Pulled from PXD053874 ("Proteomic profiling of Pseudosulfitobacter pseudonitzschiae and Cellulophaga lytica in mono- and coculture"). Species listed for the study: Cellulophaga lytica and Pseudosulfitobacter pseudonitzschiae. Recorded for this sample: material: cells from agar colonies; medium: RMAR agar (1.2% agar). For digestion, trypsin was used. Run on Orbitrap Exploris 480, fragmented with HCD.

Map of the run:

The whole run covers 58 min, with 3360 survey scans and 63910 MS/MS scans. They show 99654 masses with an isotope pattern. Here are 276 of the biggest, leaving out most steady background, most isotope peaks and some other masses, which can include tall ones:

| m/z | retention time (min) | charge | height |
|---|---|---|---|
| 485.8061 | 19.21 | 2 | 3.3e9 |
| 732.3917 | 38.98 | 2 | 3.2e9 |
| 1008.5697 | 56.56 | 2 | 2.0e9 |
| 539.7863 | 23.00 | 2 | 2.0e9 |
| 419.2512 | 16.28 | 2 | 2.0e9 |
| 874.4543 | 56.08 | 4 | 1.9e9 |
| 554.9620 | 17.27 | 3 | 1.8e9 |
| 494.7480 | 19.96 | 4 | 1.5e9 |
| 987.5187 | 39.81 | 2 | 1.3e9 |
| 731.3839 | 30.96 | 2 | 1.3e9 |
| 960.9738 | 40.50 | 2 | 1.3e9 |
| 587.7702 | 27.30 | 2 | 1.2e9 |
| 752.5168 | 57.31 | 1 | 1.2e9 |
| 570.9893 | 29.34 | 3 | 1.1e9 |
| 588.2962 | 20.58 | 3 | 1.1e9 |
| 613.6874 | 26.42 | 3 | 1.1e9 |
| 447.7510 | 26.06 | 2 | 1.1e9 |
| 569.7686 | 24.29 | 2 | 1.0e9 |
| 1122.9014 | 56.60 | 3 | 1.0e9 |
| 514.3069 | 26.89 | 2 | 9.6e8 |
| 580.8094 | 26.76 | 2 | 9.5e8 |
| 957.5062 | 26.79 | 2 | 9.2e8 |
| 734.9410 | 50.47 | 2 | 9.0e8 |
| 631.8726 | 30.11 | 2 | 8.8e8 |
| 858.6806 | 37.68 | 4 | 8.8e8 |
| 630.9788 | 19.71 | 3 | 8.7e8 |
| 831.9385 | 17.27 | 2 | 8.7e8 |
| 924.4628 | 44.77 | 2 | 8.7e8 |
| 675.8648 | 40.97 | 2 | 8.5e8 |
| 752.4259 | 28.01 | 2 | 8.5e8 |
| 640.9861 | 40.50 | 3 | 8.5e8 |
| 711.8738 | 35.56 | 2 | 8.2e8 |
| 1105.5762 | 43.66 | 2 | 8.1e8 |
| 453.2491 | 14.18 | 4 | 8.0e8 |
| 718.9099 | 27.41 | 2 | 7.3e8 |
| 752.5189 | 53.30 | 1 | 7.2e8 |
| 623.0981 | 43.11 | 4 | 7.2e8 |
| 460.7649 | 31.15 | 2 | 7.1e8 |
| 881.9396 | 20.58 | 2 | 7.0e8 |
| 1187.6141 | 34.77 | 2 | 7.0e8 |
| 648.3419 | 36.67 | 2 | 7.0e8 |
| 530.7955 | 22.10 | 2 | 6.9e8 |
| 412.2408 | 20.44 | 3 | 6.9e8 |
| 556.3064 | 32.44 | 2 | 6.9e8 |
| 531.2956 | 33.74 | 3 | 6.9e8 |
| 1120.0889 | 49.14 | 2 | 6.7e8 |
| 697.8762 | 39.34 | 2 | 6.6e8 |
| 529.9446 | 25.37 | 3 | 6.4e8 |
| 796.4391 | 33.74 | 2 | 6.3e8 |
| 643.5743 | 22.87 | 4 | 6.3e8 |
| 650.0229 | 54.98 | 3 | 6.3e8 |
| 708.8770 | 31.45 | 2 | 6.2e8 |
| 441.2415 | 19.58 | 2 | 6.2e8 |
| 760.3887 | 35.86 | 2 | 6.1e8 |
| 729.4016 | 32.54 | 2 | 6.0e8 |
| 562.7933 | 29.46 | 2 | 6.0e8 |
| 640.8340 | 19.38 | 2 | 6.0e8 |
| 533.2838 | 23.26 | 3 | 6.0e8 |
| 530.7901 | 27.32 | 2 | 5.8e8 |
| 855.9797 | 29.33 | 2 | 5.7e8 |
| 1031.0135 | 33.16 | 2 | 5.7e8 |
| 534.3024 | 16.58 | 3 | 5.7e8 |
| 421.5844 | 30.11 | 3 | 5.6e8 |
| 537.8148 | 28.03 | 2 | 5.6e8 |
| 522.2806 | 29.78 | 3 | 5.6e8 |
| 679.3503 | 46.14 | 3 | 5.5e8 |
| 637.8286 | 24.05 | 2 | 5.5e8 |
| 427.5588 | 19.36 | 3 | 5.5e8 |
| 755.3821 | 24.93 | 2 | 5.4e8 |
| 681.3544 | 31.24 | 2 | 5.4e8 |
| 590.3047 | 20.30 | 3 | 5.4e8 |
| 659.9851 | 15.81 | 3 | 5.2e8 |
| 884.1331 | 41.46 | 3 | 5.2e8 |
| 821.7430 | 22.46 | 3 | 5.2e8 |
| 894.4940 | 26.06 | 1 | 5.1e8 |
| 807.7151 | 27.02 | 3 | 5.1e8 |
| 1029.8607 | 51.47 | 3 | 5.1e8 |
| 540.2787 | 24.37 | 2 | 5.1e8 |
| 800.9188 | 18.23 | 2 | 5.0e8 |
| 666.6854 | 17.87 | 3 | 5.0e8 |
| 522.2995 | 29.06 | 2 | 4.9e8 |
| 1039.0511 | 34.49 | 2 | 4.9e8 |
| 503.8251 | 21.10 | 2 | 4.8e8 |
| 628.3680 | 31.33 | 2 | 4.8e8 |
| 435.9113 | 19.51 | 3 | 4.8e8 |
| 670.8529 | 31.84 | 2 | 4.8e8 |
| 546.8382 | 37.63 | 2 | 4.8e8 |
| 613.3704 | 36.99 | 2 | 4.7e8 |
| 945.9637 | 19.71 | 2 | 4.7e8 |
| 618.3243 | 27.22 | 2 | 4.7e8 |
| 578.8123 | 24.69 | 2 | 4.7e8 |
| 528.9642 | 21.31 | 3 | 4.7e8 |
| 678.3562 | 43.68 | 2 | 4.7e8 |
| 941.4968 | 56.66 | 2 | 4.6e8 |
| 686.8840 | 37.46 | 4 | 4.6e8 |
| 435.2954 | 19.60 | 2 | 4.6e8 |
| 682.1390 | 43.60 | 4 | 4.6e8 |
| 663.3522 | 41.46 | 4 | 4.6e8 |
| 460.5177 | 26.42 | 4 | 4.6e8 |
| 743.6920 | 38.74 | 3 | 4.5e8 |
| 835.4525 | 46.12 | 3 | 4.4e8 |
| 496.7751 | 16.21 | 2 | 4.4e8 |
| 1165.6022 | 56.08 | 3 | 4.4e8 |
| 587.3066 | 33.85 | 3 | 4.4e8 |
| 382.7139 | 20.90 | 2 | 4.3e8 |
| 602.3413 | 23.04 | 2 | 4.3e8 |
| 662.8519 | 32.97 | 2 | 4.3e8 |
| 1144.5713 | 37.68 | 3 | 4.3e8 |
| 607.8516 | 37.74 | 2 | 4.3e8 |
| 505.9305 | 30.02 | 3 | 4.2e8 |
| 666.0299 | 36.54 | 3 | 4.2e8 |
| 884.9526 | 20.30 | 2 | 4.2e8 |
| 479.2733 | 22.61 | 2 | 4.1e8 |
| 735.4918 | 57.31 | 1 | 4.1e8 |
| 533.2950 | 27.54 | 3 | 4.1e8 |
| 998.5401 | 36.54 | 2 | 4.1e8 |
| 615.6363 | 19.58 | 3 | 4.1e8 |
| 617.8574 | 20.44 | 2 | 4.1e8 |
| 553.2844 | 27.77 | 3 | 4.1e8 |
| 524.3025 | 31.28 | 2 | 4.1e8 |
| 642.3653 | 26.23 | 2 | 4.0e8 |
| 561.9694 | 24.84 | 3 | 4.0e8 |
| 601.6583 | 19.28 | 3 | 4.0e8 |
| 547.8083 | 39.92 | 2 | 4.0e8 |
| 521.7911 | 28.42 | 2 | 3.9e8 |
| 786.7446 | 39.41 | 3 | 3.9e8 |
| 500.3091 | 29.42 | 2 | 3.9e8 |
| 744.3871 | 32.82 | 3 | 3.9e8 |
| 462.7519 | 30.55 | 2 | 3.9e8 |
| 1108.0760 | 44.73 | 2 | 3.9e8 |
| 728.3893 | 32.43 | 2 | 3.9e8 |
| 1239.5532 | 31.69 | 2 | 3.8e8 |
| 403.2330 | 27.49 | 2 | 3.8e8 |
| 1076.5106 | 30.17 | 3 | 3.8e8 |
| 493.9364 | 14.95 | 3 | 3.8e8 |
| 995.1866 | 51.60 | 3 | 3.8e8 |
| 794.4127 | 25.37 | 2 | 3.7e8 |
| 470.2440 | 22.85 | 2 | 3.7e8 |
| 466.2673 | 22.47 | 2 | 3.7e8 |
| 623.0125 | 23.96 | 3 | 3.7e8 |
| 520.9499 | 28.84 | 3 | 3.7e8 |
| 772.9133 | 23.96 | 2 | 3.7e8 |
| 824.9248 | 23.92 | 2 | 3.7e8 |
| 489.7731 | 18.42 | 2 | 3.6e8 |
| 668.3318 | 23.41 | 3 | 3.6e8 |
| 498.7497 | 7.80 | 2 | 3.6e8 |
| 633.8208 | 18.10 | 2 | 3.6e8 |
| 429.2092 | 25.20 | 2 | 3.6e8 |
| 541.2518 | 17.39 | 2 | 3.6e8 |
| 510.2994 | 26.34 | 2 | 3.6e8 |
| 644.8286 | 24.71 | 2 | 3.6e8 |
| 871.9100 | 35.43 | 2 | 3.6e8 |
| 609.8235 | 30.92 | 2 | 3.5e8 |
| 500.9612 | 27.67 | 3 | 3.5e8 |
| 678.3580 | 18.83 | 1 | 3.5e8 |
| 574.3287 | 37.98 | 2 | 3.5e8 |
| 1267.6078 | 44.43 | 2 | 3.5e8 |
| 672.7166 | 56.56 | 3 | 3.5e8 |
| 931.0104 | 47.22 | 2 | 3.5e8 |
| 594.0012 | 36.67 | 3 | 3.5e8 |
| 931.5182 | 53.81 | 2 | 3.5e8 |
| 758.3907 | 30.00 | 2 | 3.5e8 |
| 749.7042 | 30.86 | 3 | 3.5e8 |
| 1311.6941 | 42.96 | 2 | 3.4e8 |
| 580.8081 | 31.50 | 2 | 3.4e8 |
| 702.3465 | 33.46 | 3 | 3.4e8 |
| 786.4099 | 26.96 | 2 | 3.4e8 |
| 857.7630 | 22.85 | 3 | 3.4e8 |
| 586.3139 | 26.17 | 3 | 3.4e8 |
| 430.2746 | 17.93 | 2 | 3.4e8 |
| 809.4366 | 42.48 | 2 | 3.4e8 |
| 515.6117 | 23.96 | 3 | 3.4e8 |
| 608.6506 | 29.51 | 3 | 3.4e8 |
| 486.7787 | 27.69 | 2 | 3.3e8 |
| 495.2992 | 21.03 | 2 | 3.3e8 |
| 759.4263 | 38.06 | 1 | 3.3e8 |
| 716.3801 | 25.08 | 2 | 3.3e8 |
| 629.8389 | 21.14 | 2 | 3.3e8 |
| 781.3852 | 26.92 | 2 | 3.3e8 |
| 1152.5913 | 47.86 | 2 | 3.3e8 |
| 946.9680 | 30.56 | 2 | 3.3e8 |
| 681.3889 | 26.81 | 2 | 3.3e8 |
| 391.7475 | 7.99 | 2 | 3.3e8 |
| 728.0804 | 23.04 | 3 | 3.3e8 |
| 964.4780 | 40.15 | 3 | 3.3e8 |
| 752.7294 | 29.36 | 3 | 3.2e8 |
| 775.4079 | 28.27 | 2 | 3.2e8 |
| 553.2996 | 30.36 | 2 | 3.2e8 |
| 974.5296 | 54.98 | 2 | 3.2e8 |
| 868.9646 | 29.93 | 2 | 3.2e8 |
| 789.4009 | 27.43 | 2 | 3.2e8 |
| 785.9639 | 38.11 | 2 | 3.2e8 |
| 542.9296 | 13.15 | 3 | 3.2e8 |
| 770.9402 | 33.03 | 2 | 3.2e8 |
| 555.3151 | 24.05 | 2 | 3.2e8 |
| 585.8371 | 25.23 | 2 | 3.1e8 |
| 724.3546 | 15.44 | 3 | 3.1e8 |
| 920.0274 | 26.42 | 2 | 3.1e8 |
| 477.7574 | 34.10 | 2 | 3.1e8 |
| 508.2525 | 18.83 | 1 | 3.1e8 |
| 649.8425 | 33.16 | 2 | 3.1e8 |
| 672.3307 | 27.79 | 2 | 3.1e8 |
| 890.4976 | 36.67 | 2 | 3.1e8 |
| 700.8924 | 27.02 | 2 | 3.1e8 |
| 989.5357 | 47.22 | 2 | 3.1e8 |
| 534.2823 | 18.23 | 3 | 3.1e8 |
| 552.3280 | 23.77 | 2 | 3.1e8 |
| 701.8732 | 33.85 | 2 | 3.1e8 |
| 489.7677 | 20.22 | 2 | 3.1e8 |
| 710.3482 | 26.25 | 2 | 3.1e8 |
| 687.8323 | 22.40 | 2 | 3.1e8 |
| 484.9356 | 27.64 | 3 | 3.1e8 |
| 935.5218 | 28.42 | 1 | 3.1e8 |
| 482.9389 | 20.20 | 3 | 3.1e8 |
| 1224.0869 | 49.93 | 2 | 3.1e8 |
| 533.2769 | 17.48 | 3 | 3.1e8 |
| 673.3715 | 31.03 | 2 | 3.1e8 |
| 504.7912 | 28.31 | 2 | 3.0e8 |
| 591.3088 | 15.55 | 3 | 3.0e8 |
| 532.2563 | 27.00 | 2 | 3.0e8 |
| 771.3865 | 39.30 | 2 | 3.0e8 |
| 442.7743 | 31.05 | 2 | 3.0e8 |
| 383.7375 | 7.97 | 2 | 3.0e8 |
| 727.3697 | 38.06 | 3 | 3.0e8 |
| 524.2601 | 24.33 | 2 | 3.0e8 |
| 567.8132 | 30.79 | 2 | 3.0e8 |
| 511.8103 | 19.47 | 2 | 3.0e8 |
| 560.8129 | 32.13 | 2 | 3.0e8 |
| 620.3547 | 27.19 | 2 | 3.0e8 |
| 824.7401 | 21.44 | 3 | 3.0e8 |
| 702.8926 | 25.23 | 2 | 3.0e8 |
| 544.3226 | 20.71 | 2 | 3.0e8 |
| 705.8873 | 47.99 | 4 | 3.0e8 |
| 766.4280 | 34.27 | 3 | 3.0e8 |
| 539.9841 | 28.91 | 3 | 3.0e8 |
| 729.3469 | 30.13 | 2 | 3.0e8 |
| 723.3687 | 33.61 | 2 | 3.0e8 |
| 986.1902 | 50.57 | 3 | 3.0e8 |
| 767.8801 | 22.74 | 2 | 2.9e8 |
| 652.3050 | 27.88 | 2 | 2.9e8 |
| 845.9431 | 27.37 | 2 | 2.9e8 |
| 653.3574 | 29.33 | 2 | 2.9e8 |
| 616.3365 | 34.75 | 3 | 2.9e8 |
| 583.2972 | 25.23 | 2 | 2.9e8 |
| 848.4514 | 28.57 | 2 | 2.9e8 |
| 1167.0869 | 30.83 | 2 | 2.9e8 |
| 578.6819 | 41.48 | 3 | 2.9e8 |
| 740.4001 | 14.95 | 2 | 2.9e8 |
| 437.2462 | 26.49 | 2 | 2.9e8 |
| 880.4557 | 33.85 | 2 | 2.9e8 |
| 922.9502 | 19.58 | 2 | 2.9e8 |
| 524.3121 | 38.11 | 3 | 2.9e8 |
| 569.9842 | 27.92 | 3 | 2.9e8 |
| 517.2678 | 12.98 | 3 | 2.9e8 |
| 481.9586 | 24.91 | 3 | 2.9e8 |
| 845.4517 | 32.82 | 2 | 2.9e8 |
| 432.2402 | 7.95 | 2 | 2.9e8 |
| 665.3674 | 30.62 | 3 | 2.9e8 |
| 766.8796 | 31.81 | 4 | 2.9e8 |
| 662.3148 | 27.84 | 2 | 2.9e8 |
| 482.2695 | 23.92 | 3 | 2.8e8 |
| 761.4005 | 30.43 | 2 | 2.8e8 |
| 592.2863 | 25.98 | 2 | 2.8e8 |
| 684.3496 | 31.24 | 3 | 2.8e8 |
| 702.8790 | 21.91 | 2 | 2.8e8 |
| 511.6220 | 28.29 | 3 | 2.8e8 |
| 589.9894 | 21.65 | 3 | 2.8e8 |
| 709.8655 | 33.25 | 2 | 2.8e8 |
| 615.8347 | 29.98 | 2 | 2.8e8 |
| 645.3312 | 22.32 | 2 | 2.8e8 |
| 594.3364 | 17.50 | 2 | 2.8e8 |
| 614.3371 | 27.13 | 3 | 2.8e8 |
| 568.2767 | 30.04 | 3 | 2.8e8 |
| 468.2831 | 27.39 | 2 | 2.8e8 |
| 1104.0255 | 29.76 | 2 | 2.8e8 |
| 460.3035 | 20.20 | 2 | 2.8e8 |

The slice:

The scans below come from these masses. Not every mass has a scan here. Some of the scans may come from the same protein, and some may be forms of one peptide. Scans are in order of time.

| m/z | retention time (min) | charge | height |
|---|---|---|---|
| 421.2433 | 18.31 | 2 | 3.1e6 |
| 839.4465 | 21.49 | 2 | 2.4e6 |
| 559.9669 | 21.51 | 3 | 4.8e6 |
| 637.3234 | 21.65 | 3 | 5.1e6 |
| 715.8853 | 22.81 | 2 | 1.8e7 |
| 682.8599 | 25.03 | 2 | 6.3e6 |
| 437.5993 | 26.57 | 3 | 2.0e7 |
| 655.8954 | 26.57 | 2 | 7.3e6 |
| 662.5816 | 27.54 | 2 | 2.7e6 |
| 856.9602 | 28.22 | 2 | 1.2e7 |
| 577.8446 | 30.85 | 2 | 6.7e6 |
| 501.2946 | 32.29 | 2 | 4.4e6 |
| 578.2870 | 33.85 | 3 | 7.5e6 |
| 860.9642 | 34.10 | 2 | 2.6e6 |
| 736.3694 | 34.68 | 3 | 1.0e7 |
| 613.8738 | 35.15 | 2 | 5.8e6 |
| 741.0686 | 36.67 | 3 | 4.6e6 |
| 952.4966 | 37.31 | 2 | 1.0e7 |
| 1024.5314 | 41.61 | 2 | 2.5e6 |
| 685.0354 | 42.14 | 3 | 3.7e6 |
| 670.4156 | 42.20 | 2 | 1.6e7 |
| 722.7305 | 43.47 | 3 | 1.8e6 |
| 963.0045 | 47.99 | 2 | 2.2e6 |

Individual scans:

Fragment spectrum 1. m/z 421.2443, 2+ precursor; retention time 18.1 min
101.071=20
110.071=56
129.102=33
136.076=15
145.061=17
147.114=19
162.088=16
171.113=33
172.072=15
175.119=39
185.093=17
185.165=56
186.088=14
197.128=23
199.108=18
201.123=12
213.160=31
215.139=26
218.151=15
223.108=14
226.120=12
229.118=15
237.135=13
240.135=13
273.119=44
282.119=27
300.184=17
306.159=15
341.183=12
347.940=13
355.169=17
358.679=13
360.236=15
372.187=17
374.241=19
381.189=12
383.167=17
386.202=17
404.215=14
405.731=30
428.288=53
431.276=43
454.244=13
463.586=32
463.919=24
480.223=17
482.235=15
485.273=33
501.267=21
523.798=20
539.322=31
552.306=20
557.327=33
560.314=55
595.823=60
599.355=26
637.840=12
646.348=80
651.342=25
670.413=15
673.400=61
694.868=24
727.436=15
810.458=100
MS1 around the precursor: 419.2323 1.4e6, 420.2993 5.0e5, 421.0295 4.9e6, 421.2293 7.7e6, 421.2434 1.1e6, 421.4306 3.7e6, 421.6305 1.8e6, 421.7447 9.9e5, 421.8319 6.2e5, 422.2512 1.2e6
Match: NGLEPLAK, highly likely
Peak assignments:
129.102	y1-H2O
147.114	y1
172.072	b2
201.123	y2-NH3
218.151	y2
428.288	y4
539.322	y5-H2O
557.327	y5
670.413	y6
727.436	y7
Apparently also in the isolation window: VLSGQIDPTSGHVHLEAGKR, 5+, precursor 421.03. Ions: y1 175.119, b2 213.160, y3 360.236, y4 431.276, b5 485.273, y5 560.314, y6 673.400, y7 810.458

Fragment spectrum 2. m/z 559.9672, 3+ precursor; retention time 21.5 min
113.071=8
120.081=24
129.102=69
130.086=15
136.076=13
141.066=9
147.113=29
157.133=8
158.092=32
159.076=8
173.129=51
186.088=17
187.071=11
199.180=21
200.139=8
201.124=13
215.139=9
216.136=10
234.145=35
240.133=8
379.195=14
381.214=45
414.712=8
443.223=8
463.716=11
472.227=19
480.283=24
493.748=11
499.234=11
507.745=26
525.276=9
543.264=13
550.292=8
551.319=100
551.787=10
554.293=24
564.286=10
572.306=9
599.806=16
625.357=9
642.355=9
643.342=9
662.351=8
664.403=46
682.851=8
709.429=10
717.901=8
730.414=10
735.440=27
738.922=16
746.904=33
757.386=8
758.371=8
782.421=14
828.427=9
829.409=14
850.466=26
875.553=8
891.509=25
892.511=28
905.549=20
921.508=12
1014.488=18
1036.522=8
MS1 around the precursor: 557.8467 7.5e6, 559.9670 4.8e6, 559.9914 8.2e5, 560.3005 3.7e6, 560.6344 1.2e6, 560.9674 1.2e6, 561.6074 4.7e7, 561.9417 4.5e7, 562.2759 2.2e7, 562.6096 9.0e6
Match: NAKEKADADAIAVFSK, almost certain
Peak assignments:
120.081	F immonium
129.102	y1-H2O
130.086	y1-NH3
147.113	y1
158.092	a2
159.076	internal AD-CO
186.088	b2
187.071	internal AD
200.139	internal AK
216.136	y2-H2O
234.145	y2
379.195	b7++
381.214	y3
414.712	b8++
443.223	b4
463.716	b9-NH3++
472.227	b9++
480.283	y4
499.234	b10-NH3++
507.745	b10++
551.319	y5
554.293	y11++
564.286	b11++
599.806	b12++
642.355	b6
664.403	y6
682.851	y13++
735.440	y7
746.904	y14++
757.386	b7
782.421	y15++
828.427	b8
850.466	y8
921.508	y9
1014.488	b10
1036.522	y10

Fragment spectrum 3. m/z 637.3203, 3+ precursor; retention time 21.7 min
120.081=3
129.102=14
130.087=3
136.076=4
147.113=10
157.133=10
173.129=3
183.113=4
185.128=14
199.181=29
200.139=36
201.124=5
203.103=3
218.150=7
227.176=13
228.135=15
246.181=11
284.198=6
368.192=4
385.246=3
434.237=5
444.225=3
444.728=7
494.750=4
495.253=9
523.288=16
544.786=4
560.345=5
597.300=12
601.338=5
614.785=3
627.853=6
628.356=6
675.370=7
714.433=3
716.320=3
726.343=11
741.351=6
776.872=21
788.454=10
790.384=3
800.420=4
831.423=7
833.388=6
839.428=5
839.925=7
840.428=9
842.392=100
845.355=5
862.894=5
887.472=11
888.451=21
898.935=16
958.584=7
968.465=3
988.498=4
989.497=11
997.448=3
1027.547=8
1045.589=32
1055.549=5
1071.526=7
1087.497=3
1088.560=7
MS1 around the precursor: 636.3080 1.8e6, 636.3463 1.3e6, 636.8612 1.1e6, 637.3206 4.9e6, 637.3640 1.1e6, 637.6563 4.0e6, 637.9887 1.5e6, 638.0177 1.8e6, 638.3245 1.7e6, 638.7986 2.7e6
Match: IIMAQRNDEIEYTASR, almost certain
Peak assignments:
136.076	Y immonium
199.181	a2
227.176	b2
434.237	y4
444.225	internal IMAQ
597.300	y5
726.343	y6
741.351	y12++
776.872	y13++
833.388	y14-H2O++
839.428	y7
842.392	y14++
898.935	y15++
968.465	y8
1071.526	b9
Apparently also in the isolation window: NISAVIDKADVK, 2+, precursor 636.86. Ions: y1 147.113, b2 228.135, y2 246.181, y6 675.370, y7 788.454, b10 1027.547, y10 1045.589

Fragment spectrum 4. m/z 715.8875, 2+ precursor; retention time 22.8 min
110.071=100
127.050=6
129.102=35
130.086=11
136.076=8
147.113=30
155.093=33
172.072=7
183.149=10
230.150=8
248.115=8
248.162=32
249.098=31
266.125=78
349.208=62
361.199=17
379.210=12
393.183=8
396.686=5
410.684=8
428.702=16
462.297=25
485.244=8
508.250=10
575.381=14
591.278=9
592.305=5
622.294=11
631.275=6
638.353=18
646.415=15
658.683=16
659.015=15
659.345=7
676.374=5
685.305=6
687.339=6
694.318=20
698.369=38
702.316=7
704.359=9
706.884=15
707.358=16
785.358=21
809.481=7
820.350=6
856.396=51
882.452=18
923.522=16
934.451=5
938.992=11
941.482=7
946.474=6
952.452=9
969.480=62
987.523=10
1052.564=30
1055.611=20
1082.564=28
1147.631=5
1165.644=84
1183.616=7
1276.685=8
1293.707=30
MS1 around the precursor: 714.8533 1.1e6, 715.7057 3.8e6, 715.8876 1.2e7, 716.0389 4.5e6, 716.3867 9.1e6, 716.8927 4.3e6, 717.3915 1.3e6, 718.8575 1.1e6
Match: HQLENYALITTK, almost certain
Peak assignments:
110.071	H immonium
129.102	y1-H2O
130.086	y1-NH3
136.076	Y immonium
147.113	y1
230.150	y2-H2O
248.115	b2-H2O
248.162	y2
249.098	b2-NH3
266.125	b2
349.208	y3
361.199	b3-H2O
379.210	b3
393.183	b6++
428.702	b7++
462.297	y4
485.244	b8++
508.250	b4
575.381	y5
592.305	b10++
622.294	b5
638.353	y11-H2O++
646.415	y6
706.884	precursor-H2O++
785.358	b6
809.481	y7
856.396	b7
923.522	y8
941.482	a8
952.452	b8-NH3
969.480	b8
1052.564	y9
1082.564	b9
1147.631	y10-H2O
1165.644	y10
1183.616	b10
1276.685	y11-NH3
1293.707	y11

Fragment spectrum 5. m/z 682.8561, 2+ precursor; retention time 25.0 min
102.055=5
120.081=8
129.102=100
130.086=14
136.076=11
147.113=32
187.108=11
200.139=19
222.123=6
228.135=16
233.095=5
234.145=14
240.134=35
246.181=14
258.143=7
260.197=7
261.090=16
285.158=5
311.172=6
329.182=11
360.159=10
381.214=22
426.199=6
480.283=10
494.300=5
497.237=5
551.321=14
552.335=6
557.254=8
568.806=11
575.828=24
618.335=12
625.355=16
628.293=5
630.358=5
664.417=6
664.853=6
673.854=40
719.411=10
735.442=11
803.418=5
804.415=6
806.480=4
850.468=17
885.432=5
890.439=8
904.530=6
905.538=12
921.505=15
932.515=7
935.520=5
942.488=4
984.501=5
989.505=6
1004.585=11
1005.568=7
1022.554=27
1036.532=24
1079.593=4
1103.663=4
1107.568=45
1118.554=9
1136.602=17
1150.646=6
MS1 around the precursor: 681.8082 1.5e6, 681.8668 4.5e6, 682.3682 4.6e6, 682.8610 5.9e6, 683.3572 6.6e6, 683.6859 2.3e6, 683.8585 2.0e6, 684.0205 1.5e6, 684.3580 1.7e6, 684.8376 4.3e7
Compared with scan 2, this peptide measures about 313.18 Da lighter. Shared peaks include that scan's y2, y3, y4, y5, y7, y8, y9 and y10.
Match: EKADADAIAVFSK, almost certain
Peak assignments:
102.055	a1
120.081	F immonium
129.102	y1-H2O
130.086	y1-NH3
147.113	y1
200.139	internal KA
234.145	y2
240.134	b2-H2O
258.143	b2
311.172	b3-H2O
329.182	b3
381.214	y3
426.199	b4-H2O
480.283	y4
497.237	b5-H2O
551.321	y5
618.335	y12++
673.854	precursor-H2O++
735.442	y7
850.468	y8
885.432	b9
921.505	y9
984.501	b10
1036.532	y10
1107.568	y11

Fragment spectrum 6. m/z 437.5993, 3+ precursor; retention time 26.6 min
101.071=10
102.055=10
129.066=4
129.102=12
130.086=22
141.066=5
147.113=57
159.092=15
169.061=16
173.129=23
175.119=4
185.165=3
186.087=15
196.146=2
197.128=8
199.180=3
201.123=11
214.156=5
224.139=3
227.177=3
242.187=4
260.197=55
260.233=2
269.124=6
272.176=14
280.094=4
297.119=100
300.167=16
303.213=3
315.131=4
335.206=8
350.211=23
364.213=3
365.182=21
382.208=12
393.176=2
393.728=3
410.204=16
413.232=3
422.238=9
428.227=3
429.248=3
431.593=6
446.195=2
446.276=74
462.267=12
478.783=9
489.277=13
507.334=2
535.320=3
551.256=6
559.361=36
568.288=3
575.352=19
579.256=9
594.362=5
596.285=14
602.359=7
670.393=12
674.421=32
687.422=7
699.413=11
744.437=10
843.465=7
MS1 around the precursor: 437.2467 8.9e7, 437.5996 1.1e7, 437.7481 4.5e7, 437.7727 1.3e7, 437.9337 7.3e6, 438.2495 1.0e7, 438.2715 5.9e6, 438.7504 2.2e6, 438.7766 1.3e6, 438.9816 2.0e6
Match: QLLLGSPLGEKR, highly likely
Peak assignments:
101.071	a1
102.055	E immonium
175.119	y1
214.156	a2
224.139	b2-H2O
303.213	y2
350.211	y6++
393.728	y7++
413.232	y8-H2O++
422.238	y8++
431.593	precursor-H2O+++
478.783	y9++
489.277	y4
507.334	b5-H2O
535.320	y10++
594.362	b6-H2O
602.359	y5
699.413	y6
843.465	y8
Apparently also in the isolation window: EGQLWIK, 2+, precursor 437.25. Ions: y1 147.113, y2 260.197, b3 315.131, y3 446.276, y4 559.361, y5 687.422, y6 744.437

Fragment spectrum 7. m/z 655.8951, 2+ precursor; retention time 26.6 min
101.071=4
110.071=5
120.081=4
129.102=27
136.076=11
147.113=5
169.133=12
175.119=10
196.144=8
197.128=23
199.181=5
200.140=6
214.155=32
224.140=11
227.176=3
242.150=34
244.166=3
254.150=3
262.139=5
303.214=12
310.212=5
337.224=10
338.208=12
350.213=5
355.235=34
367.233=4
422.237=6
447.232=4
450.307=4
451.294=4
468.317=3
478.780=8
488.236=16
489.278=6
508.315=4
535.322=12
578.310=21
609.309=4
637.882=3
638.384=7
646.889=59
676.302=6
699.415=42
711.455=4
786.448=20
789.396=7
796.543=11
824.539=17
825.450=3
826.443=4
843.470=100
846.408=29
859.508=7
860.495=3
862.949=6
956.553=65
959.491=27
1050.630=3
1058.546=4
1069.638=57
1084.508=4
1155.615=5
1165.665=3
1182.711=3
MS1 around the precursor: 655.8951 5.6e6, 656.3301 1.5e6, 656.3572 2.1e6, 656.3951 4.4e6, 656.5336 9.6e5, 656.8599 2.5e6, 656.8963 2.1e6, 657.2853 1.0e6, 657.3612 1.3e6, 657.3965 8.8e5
The same neutral mass as scan 6, in a different charge state and at about the same time. The peaks in common include scan 6's y2, y4, y6, y6++, y8, y8++, y9++ and y10++.
Match: QLLLGSPLGEKR, almost certain
Peak assignments:
101.071	a1
175.119	y1
199.181	internal LL-CO
214.155	a2
224.140	b2-H2O
227.176	internal LL
242.150	b2
303.214	y2
337.224	b3-H2O
338.208	b3-NH3
350.213	y6++
355.235	b3
422.237	y8++
450.307	b4-H2O
451.294	b4-NH3
468.317	b4
478.780	y9++
489.278	y4
508.315	b5-NH3
535.322	y10++
646.889	precursor-H2O++
699.415	y6
786.448	y7
826.443	y8-NH3
843.470	y8
956.553	y9
1069.638	y10
1182.711	y11

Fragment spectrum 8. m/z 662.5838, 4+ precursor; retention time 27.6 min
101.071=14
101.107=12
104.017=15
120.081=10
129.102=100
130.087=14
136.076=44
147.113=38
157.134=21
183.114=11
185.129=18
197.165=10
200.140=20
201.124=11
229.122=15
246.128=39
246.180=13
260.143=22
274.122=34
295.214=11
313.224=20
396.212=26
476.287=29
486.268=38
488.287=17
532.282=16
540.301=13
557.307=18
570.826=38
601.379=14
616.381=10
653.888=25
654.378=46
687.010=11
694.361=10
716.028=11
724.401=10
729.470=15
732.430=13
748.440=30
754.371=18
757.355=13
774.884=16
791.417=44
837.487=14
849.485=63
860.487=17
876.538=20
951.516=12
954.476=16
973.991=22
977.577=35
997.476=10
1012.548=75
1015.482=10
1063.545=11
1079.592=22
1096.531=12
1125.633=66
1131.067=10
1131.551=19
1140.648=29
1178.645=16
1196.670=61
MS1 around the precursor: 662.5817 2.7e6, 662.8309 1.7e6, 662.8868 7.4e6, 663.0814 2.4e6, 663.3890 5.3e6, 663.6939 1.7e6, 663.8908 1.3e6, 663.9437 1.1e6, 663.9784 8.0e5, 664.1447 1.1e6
Match: VC[+71.0371]LDAQGDLLHNETIYPHAPQNK, highly likely
Peak assignments:
101.071	Q immonium
101.107	K immonium
129.102	y1-H2O
130.087	y1-NH3
136.076	Y immonium
147.113	y1
246.128	a2
274.122	b2
396.212	y7++
486.268	y4
557.307	y5
694.361	y6
716.028	y19+++
754.371	y20+++
774.884	y13++
791.417	y7
954.476	y8
973.991	y17++

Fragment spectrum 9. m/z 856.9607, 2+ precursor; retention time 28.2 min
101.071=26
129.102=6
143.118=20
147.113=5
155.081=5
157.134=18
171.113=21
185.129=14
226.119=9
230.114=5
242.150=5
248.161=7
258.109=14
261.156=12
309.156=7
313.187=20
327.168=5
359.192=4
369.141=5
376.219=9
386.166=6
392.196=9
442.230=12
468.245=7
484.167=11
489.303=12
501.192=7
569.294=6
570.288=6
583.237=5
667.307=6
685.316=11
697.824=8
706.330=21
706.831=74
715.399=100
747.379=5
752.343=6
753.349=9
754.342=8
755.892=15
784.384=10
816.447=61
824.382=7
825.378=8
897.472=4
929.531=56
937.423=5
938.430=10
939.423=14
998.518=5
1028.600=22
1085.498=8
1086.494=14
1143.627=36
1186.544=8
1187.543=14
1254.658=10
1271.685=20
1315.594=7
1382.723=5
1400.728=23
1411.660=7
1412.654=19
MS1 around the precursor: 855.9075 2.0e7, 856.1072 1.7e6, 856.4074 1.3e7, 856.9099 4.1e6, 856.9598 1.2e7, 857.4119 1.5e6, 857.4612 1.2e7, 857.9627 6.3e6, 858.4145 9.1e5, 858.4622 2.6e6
Match: ALQEQDVLTPELQTK, almost certain
Peak assignments:
101.071	Q immonium
129.102	y1-H2O
147.113	y1
157.134	a2
185.129	b2
230.114	internal QT
242.150	internal LQ
248.161	y2
258.109	internal QE
313.187	b3
359.192	y3-NH3
376.219	y3
386.166	internal QEQ
442.230	b4
468.245	internal PELQ
489.303	y4
501.192	internal QEQD
569.294	internal PELQT
570.288	b5
667.307	b6-H2O
685.316	b6
715.399	y6
755.892	y13-H2O++
784.384	b7
816.447	y7
897.472	b8
929.531	y8
998.518	b9
1028.600	y9
1143.627	y10
1254.658	y11-NH3
1271.685	y11
1382.723	y12-H2O
1400.728	y12

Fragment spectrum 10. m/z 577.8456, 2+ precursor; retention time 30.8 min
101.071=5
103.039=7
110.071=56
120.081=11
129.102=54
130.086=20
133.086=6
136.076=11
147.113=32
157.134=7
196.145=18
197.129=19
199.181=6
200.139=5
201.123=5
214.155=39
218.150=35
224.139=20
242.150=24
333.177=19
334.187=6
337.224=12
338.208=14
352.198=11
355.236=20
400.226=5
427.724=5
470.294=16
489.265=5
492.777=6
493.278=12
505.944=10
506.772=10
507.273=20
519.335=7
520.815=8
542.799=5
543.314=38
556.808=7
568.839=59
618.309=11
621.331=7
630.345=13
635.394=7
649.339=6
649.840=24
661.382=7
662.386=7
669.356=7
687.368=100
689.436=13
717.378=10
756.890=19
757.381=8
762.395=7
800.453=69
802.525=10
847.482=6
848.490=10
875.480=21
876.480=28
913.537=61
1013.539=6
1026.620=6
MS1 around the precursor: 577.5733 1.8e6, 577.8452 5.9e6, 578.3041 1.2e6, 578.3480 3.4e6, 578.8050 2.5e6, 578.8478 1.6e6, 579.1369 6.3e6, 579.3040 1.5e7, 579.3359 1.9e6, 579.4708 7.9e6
Against scan 7, this peptide measures about 156.10 Da lighter. Shared peaks include scan 7's b2 and b3. Shifted by that mass: scan 7's y2 to 147.113 (y1 here), y4 to 333.177 (y3 here), y6 to 543.314 (y5 here), y7 to 630.345 (y6 here), y8 to 687.368 (y7 here).
Match: QLLLGSPLGEK, almost certain
Peak assignments:
101.071	a1
129.102	y1-H2O
130.086	y1-NH3
147.113	y1
214.155	a2
224.139	b2-H2O
242.150	b2
333.177	y3
337.224	b3-H2O
338.208	b3-NH3
355.236	b3
543.314	y5
568.839	precursor-H2O++
630.345	y6
669.356	y7-H2O
687.368	y7
800.453	y8
913.537	y9
1026.620	y10
Apparently also in the isolation window: VDFRPFIHVEGVDAK, 3+, precursor 576.98. Ions: y2 218.150, y5 489.265, y6 618.309, y7 717.378, b6 762.395, b7 875.480

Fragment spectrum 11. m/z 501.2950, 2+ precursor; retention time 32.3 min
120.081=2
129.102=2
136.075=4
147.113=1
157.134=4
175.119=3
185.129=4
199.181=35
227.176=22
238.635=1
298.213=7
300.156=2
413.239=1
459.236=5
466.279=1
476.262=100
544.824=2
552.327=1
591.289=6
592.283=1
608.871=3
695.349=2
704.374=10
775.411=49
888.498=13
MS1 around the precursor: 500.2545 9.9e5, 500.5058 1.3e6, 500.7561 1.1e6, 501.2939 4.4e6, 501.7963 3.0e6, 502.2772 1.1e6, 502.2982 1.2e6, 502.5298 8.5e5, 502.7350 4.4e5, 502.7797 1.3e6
Match: ILALDPGFR, almost certain
Peak assignments:
120.081	F immonium
157.134	internal LA-CO
175.119	y1
185.129	internal LA
199.181	a2
227.176	b2
238.635	y4++
298.213	b3
300.156	internal ALD
413.239	internal LALD
459.236	y4-NH3
476.262	y4
591.289	y5
704.374	y6
775.411	y7
888.498	y8

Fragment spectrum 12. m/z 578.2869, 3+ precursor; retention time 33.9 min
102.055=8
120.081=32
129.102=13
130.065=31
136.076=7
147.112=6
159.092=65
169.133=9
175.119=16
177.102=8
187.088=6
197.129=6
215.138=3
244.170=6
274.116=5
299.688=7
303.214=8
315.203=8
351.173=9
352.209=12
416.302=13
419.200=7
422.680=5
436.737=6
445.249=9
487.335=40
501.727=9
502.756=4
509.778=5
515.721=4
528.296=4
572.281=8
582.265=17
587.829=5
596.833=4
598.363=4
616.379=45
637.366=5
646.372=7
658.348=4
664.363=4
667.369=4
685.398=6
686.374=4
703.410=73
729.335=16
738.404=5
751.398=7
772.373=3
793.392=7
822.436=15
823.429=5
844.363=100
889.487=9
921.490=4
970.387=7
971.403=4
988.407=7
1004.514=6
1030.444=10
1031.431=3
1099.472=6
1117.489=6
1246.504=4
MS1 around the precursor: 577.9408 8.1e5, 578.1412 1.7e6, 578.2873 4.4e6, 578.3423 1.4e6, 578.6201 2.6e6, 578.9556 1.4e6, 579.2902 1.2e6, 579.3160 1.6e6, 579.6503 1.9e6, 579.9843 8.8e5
Match: FRDYFDWSEALKR, almost certain
Peak assignments:
102.055	E immonium
120.081	F immonium
136.076	Y immonium
159.092	W immonium
175.119	y1
244.170	y4++
299.688	y5-H2O++
303.214	y2
352.209	y6++
416.302	y3
419.200	b3
422.680	b6++
436.737	y7-NH3++
445.249	y7++
487.335	y4
502.756	y8++
515.721	b7++
572.281	precursor-H2O+++
582.265	b4
598.363	y5-H2O
616.379	y5
685.398	y6-H2O
686.374	y6-NH3
703.410	y6
729.335	b5
793.392	y12++
844.363	b6
889.487	y7
1004.514	y8
1030.444	b7
1099.472	b8-H2O
1246.504	b9

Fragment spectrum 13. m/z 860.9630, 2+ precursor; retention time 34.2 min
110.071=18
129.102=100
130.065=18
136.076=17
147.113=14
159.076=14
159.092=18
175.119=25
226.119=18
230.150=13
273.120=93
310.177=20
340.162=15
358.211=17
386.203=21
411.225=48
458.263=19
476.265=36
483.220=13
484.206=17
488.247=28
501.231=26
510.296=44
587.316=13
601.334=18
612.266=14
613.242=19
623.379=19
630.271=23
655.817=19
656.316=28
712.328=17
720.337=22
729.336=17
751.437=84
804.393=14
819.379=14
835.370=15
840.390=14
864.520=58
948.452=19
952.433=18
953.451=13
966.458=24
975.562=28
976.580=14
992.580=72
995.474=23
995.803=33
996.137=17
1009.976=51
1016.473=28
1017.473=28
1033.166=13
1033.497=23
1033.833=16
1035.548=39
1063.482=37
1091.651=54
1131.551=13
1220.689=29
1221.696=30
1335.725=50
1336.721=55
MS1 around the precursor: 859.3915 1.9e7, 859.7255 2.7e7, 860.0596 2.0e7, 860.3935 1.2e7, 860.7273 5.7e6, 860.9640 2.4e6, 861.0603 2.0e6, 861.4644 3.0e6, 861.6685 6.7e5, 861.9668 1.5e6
Match: TGNLDEVQIGAIVTYK, almost certain
Peak assignments:
129.102	y1-H2O
136.076	Y immonium
147.113	y1
159.076	b2
273.120	b3
310.177	y2
358.211	a4
386.203	b4
411.225	y3
483.220	b5-H2O
484.206	b5-NH3
501.231	b5
510.296	y4
612.266	b6-H2O
613.242	b6-NH3
623.379	y5
630.271	b6
729.336	b7
751.437	y7
864.520	y8
953.451	b9-NH3
992.580	y9
1091.651	y10
1220.689	y11
1221.696	y11 isotope
1335.725	y12
1336.721	y12 isotope

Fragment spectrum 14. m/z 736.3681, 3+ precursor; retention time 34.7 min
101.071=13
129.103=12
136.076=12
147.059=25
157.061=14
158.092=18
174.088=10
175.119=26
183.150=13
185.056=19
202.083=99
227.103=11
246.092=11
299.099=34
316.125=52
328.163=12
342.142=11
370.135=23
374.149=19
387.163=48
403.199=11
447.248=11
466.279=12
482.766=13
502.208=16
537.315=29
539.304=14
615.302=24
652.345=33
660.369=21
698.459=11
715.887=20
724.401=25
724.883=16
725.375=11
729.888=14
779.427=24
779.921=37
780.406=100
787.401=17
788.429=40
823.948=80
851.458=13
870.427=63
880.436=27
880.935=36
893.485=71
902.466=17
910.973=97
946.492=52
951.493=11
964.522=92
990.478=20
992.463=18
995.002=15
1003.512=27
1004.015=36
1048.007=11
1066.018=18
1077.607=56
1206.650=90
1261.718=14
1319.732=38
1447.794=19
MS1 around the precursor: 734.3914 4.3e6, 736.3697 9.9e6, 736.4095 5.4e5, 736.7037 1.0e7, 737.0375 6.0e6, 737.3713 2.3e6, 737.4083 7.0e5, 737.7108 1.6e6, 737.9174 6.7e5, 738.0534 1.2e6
Match: SNNAC[+71.0371]AQQIELAIQDAYKR, highly likely
Peak assignments:
101.071	Q immonium
136.076	Y immonium
158.092	y1-NH3
174.088	a2
175.119	y1
185.056	b2-NH3
202.083	b2
246.092	internal AC[+71.0371]
299.099	b3-NH3
316.125	b3
328.163	internal AQQ
370.135	b4-NH3
374.149	internal C[+71.0371]AQ
387.163	b4
447.248	y7++
466.279	y3
482.766	y8++
502.208	internal C[+71.0371]AQQ
537.315	y4
539.304	y9++
652.345	y5
660.369	y11++
715.887	y12-NH3++
724.401	y12++
779.427	y13-H2O++
779.921	y13-NH3++
780.406	y6
788.429	y13++
823.948	y14++
893.485	y7
902.466	y15-NH3++
910.973	y15++
946.492	y16++
964.522	y8
995.002	y17-NH3++
1003.512	y17++
1004.015	y17++ isotope
1077.607	y9
1206.650	y10
1319.732	y11
1447.794	y12

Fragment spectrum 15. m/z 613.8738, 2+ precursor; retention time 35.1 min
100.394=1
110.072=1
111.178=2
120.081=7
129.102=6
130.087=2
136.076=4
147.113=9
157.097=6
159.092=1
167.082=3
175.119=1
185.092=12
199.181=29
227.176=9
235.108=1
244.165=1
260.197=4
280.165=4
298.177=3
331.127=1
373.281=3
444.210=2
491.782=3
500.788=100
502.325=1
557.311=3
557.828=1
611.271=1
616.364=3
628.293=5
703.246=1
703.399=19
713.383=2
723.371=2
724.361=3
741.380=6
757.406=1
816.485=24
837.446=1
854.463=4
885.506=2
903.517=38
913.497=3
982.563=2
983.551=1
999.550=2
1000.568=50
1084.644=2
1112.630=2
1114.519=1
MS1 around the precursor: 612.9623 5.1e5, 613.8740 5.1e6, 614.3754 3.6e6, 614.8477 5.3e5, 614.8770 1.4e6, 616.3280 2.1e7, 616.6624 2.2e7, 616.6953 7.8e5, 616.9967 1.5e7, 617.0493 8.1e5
Match: LLPSLSNELLK, almost certain
Peak assignments:
129.102	y1-H2O
130.087	y1-NH3
147.113	y1
157.097	internal PS-CO
167.082	internal PS-H2O
185.092	internal PS
199.181	a2
227.176	b2
260.197	y2
280.165	internal LPS-H2O
298.177	internal LPS
331.127	internal SNE
373.281	y3
444.210	internal LSNE
491.782	y9-H2O++
500.788	y9++
502.325	y4
616.364	y5
628.293	internal PSLSNE
703.399	y6
816.485	y7
854.463	b8
885.506	y8-H2O
903.517	y8
982.563	y9-H2O
1000.568	y9

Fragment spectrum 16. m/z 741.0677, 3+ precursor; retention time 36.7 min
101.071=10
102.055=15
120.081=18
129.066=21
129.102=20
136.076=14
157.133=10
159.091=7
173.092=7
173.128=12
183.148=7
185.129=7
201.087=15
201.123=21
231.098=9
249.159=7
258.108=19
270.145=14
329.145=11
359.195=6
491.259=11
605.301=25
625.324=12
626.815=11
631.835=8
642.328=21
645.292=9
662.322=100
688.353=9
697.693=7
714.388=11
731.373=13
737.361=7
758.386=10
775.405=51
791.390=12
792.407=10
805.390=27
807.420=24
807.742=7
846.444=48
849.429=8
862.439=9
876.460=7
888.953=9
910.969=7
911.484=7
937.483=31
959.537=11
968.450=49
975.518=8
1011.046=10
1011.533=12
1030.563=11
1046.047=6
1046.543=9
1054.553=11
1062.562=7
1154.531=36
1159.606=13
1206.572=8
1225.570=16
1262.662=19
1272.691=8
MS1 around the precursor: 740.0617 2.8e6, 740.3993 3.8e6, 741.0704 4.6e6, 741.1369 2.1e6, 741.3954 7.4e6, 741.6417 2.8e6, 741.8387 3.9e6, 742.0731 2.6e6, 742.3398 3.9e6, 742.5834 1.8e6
Match: ISSLADAYKIEAIAIGNGTASR, almost certain
Peak assignments:
102.055	E immonium
136.076	Y immonium
157.133	internal LA-CO
173.092	internal TA
173.128	a2
185.129	internal LA
201.087	internal EA
201.123	b2
258.108	internal ADA
270.145	b3-H2O
359.195	internal SSLA
491.259	y5
605.301	y6
631.835	b12++
645.292	y7-NH3
662.322	y7
758.386	y8-NH3
775.405	y8
846.444	y9
1011.046	y20++
1030.563	y11
1046.047	y21-NH3++
1046.543	y21-NH3++ isotope
1054.553	y21++
1159.606	y12
1262.662	b12
1272.691	y13

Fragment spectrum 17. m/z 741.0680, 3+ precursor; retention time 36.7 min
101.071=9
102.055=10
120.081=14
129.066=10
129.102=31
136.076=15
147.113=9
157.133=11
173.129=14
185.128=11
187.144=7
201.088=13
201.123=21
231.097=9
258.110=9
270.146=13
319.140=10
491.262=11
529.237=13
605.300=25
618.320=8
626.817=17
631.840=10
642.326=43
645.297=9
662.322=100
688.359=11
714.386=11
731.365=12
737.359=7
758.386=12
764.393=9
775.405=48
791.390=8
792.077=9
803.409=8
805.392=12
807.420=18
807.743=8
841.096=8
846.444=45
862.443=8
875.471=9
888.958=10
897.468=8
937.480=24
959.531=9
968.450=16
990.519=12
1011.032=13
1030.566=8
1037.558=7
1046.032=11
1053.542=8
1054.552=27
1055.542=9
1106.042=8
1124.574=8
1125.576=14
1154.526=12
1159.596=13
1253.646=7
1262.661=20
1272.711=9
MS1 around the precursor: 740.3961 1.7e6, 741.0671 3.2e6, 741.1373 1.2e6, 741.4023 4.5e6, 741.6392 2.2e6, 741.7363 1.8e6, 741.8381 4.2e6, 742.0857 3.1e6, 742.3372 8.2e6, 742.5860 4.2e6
The same precursor as scan 16 and at about the same time. The peaks in common include scan 16's y7, y8, y9, y11, y12, y13, y20++ and y21++.
Match: ISSLADAYKIEAIAIGNGTASR, almost certain
Peak assignments:
102.055	E immonium
136.076	Y immonium
157.133	internal LA-CO
173.129	a2
185.128	internal LA
201.088	internal EA
201.123	b2
258.110	internal ADA
270.146	b3-H2O
491.262	y5
605.300	y6
631.840	b12++
645.297	y7-NH3
662.322	y7
758.386	y8-NH3
775.405	y8
846.444	y9
875.471	y17++
959.531	y10
1011.032	y20++
1030.566	y11
1046.032	y21-NH3++
1054.552	y21++
1159.596	y12
1262.661	b12
1272.711	y13

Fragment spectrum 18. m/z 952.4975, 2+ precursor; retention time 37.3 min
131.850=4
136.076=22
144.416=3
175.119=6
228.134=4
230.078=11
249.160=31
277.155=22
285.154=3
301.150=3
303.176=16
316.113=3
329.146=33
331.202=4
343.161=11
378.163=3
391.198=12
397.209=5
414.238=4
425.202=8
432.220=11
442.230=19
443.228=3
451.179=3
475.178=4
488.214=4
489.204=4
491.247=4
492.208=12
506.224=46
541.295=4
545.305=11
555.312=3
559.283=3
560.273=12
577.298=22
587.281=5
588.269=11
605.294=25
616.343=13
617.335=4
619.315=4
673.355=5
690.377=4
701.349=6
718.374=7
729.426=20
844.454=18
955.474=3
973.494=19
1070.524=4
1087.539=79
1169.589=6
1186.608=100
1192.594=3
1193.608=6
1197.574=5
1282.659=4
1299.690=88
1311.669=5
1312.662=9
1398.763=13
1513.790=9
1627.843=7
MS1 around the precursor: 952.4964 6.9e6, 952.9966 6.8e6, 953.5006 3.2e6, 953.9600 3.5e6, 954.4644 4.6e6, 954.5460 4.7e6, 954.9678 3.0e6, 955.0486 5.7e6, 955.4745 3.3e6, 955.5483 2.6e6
Match: YLNDVIVNEDLALEGAR, almost certain
Peak assignments:
136.076	Y immonium
175.119	y1
228.134	internal LN
230.078	internal ND
249.160	a2
277.155	b2
303.176	y3
329.146	internal NDV
343.161	internal LND
391.198	b3
432.220	y4
442.230	internal LNDV
488.214	b4-H2O
506.224	b4
545.305	y5
577.298	a5
587.281	b5-H2O
588.269	b5-NH3
605.294	b5
616.343	y6
701.349	b6-NH3
718.374	b6
729.426	y7
844.454	y8
973.494	y9
1087.539	y10
1169.589	y11-NH3
1186.608	y11
1282.659	y12-NH3
1299.690	y12
1398.763	y13
1513.790	y14
1627.843	y15

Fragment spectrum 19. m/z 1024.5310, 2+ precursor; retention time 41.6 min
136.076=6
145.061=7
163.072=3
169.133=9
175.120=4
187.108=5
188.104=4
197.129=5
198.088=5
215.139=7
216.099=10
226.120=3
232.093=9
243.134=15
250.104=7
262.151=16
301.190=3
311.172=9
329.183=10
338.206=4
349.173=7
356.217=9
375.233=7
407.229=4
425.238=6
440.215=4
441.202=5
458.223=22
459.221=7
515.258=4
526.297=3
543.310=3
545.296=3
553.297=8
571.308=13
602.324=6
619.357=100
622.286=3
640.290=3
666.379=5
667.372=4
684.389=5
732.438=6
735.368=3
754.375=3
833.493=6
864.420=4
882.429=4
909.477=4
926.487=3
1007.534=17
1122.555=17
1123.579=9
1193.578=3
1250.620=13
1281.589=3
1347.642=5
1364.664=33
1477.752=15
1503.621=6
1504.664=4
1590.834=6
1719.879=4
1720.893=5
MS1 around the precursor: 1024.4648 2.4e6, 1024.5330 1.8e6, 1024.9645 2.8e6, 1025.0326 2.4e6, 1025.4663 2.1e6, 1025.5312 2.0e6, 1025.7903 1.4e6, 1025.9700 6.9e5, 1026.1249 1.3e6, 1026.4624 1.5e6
Match: NTIELLNQDC[+71.0371]TIPFISR, highly likely
Peak assignments:
175.120	y1
188.104	a2
197.129	internal TI-H2O
198.088	b2-H2O
215.139	internal TI
216.099	b2
243.134	internal IE
262.151	y2
301.190	a3
311.172	b3-H2O
329.183	b3
338.206	internal IEL-H2O
356.217	internal IEL
375.233	y3
440.215	b4-H2O
441.202	b4-NH3
458.223	b4
543.310	a5
553.297	b5-H2O
571.308	b5
602.324	y5-NH3
619.357	y5
666.379	b6-H2O
667.372	b6-NH3
684.389	b6
732.438	y6
833.493	y7
909.477	b8-NH3
926.487	b8
1007.534	y8
1122.555	y9
1250.620	y10
1347.642	y11-NH3
1364.664	y11
1477.752	y12
1590.834	y13
1719.879	y14
1720.893	y14 isotope

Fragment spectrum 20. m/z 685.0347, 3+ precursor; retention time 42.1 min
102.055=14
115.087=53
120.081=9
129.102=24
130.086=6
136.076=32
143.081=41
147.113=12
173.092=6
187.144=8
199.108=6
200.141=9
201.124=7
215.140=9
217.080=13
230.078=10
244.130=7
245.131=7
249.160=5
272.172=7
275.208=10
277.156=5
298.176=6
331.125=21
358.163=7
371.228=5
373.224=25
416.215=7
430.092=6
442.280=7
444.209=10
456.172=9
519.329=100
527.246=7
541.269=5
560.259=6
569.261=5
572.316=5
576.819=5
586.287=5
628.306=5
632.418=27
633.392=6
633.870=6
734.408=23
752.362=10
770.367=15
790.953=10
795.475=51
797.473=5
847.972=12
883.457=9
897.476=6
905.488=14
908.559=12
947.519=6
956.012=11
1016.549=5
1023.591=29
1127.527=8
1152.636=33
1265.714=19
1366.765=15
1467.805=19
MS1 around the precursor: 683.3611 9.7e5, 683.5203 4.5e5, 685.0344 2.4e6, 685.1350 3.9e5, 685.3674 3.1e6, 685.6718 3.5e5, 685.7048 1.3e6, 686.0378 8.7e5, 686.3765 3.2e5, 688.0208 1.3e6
Match: AATDNLTTLEDIYLPFKK, almost certain
Peak assignments:
102.055	E immonium
115.087	a2
120.081	F immonium
129.102	y1-H2O
130.086	y1-NH3
136.076	Y immonium
143.081	b2
147.113	y1
173.092	internal AT
187.144	internal LT-CO
215.140	internal LT
217.080	internal TD
230.078	internal DN
244.130	b3
245.131	internal PF
249.160	internal IY-CO
275.208	y2
277.156	internal IY
331.125	internal TDN
358.163	internal LED
373.224	internal PFK
444.209	internal TDNL
456.172	b5-NH3
519.329	y4
569.261	b6-NH3
576.819	y9++
586.287	b6
632.418	y5
734.408	y12++
770.367	b8-H2O
790.953	y13++
795.475	y6
847.972	y14++
883.457	b9-H2O
905.488	y15++
908.559	y7
956.012	y16++
1023.591	y8
1127.527	b11-H2O
1152.636	y9
1265.714	y10
1366.765	y11
1467.805	y12

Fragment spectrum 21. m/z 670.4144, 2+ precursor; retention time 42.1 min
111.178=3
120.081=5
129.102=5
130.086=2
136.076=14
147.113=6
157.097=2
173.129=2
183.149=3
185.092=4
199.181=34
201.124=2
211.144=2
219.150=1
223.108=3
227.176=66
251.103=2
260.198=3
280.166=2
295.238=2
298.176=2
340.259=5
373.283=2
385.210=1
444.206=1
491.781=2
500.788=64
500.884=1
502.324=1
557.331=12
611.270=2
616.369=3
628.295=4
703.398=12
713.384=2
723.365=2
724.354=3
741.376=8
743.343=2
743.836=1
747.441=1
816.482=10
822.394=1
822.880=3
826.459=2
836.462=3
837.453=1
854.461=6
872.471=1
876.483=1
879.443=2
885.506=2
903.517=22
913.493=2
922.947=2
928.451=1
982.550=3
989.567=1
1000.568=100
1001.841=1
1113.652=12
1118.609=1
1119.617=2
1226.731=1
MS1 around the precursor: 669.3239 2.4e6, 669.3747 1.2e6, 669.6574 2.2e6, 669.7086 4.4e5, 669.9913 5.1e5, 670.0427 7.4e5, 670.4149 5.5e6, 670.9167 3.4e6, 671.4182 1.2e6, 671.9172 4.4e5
Against scan 15, the neutral mass is about 113.08 Da heavier. Shared peaks include that scan's y3, y4, y5, y6, y7, y8, y9 and y9++.
Match: LLLPSLSNELLK, almost certain
Peak assignments:
129.102	y1-H2O
130.086	y1-NH3
147.113	y1
157.097	internal PS-CO
173.129	internal SL-CO
183.149	internal LP-CO
185.092	internal PS
199.181	a2
201.124	internal SL
211.144	internal LP
227.176	b2
260.198	y2
280.166	internal LPS-H2O
298.176	internal LPS
340.259	b3
373.283	y3
385.210	internal PSLS
444.206	internal LSNE
491.781	y9-H2O++
500.788	y9++
502.324	y4
557.331	y10++
616.369	y5
628.295	internal PSLSNE
703.398	y6
816.482	y7
885.506	y8-H2O
903.517	y8
982.550	y9-H2O
1000.568	y9
1113.652	y10
1226.731	y11

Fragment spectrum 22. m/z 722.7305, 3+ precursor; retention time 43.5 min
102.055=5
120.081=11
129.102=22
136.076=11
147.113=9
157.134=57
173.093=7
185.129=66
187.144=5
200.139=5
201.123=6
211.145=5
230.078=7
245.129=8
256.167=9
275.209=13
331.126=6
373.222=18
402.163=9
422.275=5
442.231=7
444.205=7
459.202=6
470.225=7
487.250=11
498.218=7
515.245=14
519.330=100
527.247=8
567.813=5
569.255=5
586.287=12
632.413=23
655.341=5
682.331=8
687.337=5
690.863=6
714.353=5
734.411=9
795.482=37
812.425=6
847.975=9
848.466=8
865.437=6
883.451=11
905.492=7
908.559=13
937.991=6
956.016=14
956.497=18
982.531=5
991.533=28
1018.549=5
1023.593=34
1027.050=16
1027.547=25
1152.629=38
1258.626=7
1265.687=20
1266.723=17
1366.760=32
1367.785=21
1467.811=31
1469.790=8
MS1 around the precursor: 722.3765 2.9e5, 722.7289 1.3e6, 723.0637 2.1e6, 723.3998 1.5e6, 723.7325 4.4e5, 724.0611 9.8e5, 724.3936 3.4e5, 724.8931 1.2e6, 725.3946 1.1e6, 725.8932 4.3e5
Against scan 20, this peptide measures about 113.09 Da heavier. The peaks in common include scan 20's y8, y9, y11, y12, y12++, y14++, y15++ and y16++. Shifted by that mass: that scan's b2 to 256.167 (b3 here).
Match: IAATDNLTTLEDIYLPFKK, almost certain
Peak assignments:
102.055	E immonium
120.081	F immonium
129.102	y1-H2O
136.076	Y immonium
147.113	y1
157.134	a2
173.093	internal AT
185.129	b2
211.145	internal LP
230.078	internal DN
245.129	internal PF
256.167	b3
275.209	y2
331.126	internal TDN
373.222	internal PFK
402.163	internal ATDN
422.275	y3
519.330	y4
567.813	y9-H2O++
569.255	b6-NH3
586.287	b6
632.413	y5
682.331	b7-NH3
734.411	y12++
795.482	y6
847.975	y14++
883.451	b9-H2O
905.492	y15++
908.559	y7
956.016	y16++
982.531	y17-H2O++
991.533	y17++
1018.549	y18-NH3++
1023.593	y8
1027.050	y18++
1027.547	y18++ isotope
1152.629	y9
1258.626	b12
1366.760	y11
1467.811	y12

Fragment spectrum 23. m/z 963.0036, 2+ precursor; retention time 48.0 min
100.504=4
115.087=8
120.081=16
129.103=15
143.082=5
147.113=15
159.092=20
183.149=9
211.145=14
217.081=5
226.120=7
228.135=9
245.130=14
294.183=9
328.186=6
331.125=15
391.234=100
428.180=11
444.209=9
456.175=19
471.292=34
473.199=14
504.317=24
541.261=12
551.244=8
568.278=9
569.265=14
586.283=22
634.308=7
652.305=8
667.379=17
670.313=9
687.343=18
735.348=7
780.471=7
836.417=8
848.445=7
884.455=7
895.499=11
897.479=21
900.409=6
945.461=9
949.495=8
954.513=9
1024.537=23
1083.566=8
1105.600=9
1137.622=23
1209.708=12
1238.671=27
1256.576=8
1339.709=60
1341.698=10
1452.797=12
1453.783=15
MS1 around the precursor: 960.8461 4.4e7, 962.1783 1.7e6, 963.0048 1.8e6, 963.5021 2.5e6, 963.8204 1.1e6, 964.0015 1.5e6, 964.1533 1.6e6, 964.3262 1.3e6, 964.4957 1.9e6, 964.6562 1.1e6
Relative to scan 20, this peptide measures about 128.09 Da lighter. The peaks in common include that scan's b2, b6 and y1. Moved by the same mass: scan 20's y4 to 391.234 (y3 here), y5 to 504.317 (y4 here), y6 to 667.379 (y5 here), y7 to 780.471 (y6 here), y8 to 895.499 (y7 here).
Match: AATDNLTTLEDIYLPFK, almost certain
Peak assignments:
115.087	a2
120.081	F immonium
129.103	y1-H2O
143.082	b2
147.113	y1
183.149	internal LP-CO
211.145	internal LP
217.081	internal TD
226.120	b3-H2O
228.135	internal NL
245.130	internal PF
294.183	y2
331.125	internal TDN
391.234	y3
444.209	internal TDNL
456.175	b5-NH3
473.199	b5
504.317	y4
568.278	b6-H2O
569.265	b6-NH3
586.283	b6
667.379	y5
670.313	b7-NH3
687.343	b7
780.471	y6
895.499	y7
1024.537	y8
1137.622	y9
1238.671	y10
1339.709	y11
1452.797	y12

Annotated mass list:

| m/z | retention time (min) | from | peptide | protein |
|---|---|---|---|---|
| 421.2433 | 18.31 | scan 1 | NGLEPLAK | Tex-like protein (F0RBC9) |
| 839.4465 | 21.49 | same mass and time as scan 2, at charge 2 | NAKEKADADAIAVFSK | Tex-like protein (F0RBC9) |
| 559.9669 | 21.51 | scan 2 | NAKEKADADAIAVFSK | Tex-like protein (F0RBC9) |
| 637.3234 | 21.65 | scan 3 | IIMAQRNDEIEYTASR | Tex-like protein (F0RBC9) |
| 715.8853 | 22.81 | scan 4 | HQLENYALITTK | Tex-like protein (F0RBC9) |
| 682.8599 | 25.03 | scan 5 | EKADADAIAVFSK | Tex-like protein (F0RBC9) |
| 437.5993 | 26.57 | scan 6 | QLLLGSPLGEKR | Tex-like protein (F0RBC9) |
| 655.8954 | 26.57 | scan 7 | QLLLGSPLGEKR | Tex-like protein (F0RBC9) |
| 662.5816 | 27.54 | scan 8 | VC[+71.0371]LDAQGDLLHNETIYPHAPQNK | Tex-like protein (F0RBC9) |
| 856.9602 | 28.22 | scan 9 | ALQEQDVLTPELQTK | Tex-like protein (F0RBC9) |
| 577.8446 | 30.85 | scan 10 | QLLLGSPLGEK | Tex-like protein (F0RBC9) |
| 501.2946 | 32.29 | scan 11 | ILALDPGFR | Tex-like protein (F0RBC9) |
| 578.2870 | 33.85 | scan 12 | FRDYFDWSEALKR | Tex-like protein (F0RBC9) |
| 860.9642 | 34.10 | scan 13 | TGNLDEVQIGAIVTYK | Tex-like protein (F0RBC9) |
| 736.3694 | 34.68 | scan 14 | SNNAC[+71.0371]AQQIELAIQDAYKR | Tex-like protein (F0RBC9) |
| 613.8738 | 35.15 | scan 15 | LLPSLSNELLK | Tex-like protein (F0RBC9) |
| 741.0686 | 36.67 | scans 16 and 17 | ISSLADAYKIEAIAIGNGTASR | Tex-like protein (F0RBC9) |
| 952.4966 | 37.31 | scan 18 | YLNDVIVNEDLALEGAR | Tex-like protein (F0RBC9) |
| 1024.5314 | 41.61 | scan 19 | NTIELLNQDC[+71.0371]TIPFISR | Tex-like protein (F0RBC9) |
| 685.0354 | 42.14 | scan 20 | AATDNLTTLEDIYLPFKK | Tex-like protein (F0RBC9) |
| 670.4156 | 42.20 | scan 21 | LLLPSLSNELLK | Tex-like protein (F0RBC9) |
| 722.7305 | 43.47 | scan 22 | IAATDNLTTLEDIYLPFKK | Tex-like protein (F0RBC9) |
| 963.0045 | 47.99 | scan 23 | AATDNLTTLEDIYLPFK | Tex-like protein (F0RBC9) |

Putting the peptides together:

- Scans 1, 2, 3, 4, 5, 6, 7, 8, 9, 10, 11, 12, 13, 14, 15, 16, 17, 18, 19, 20, 21, 22 and 23: 21 peptides of Tex-like protein (Celly_1727, F0RBC9). These scans cover residues 18-34, 40-55, 71-104, 116-156, 175-186, 200-212, 252-298, 302-322, 328-350 and 358-379 of its 707 residues.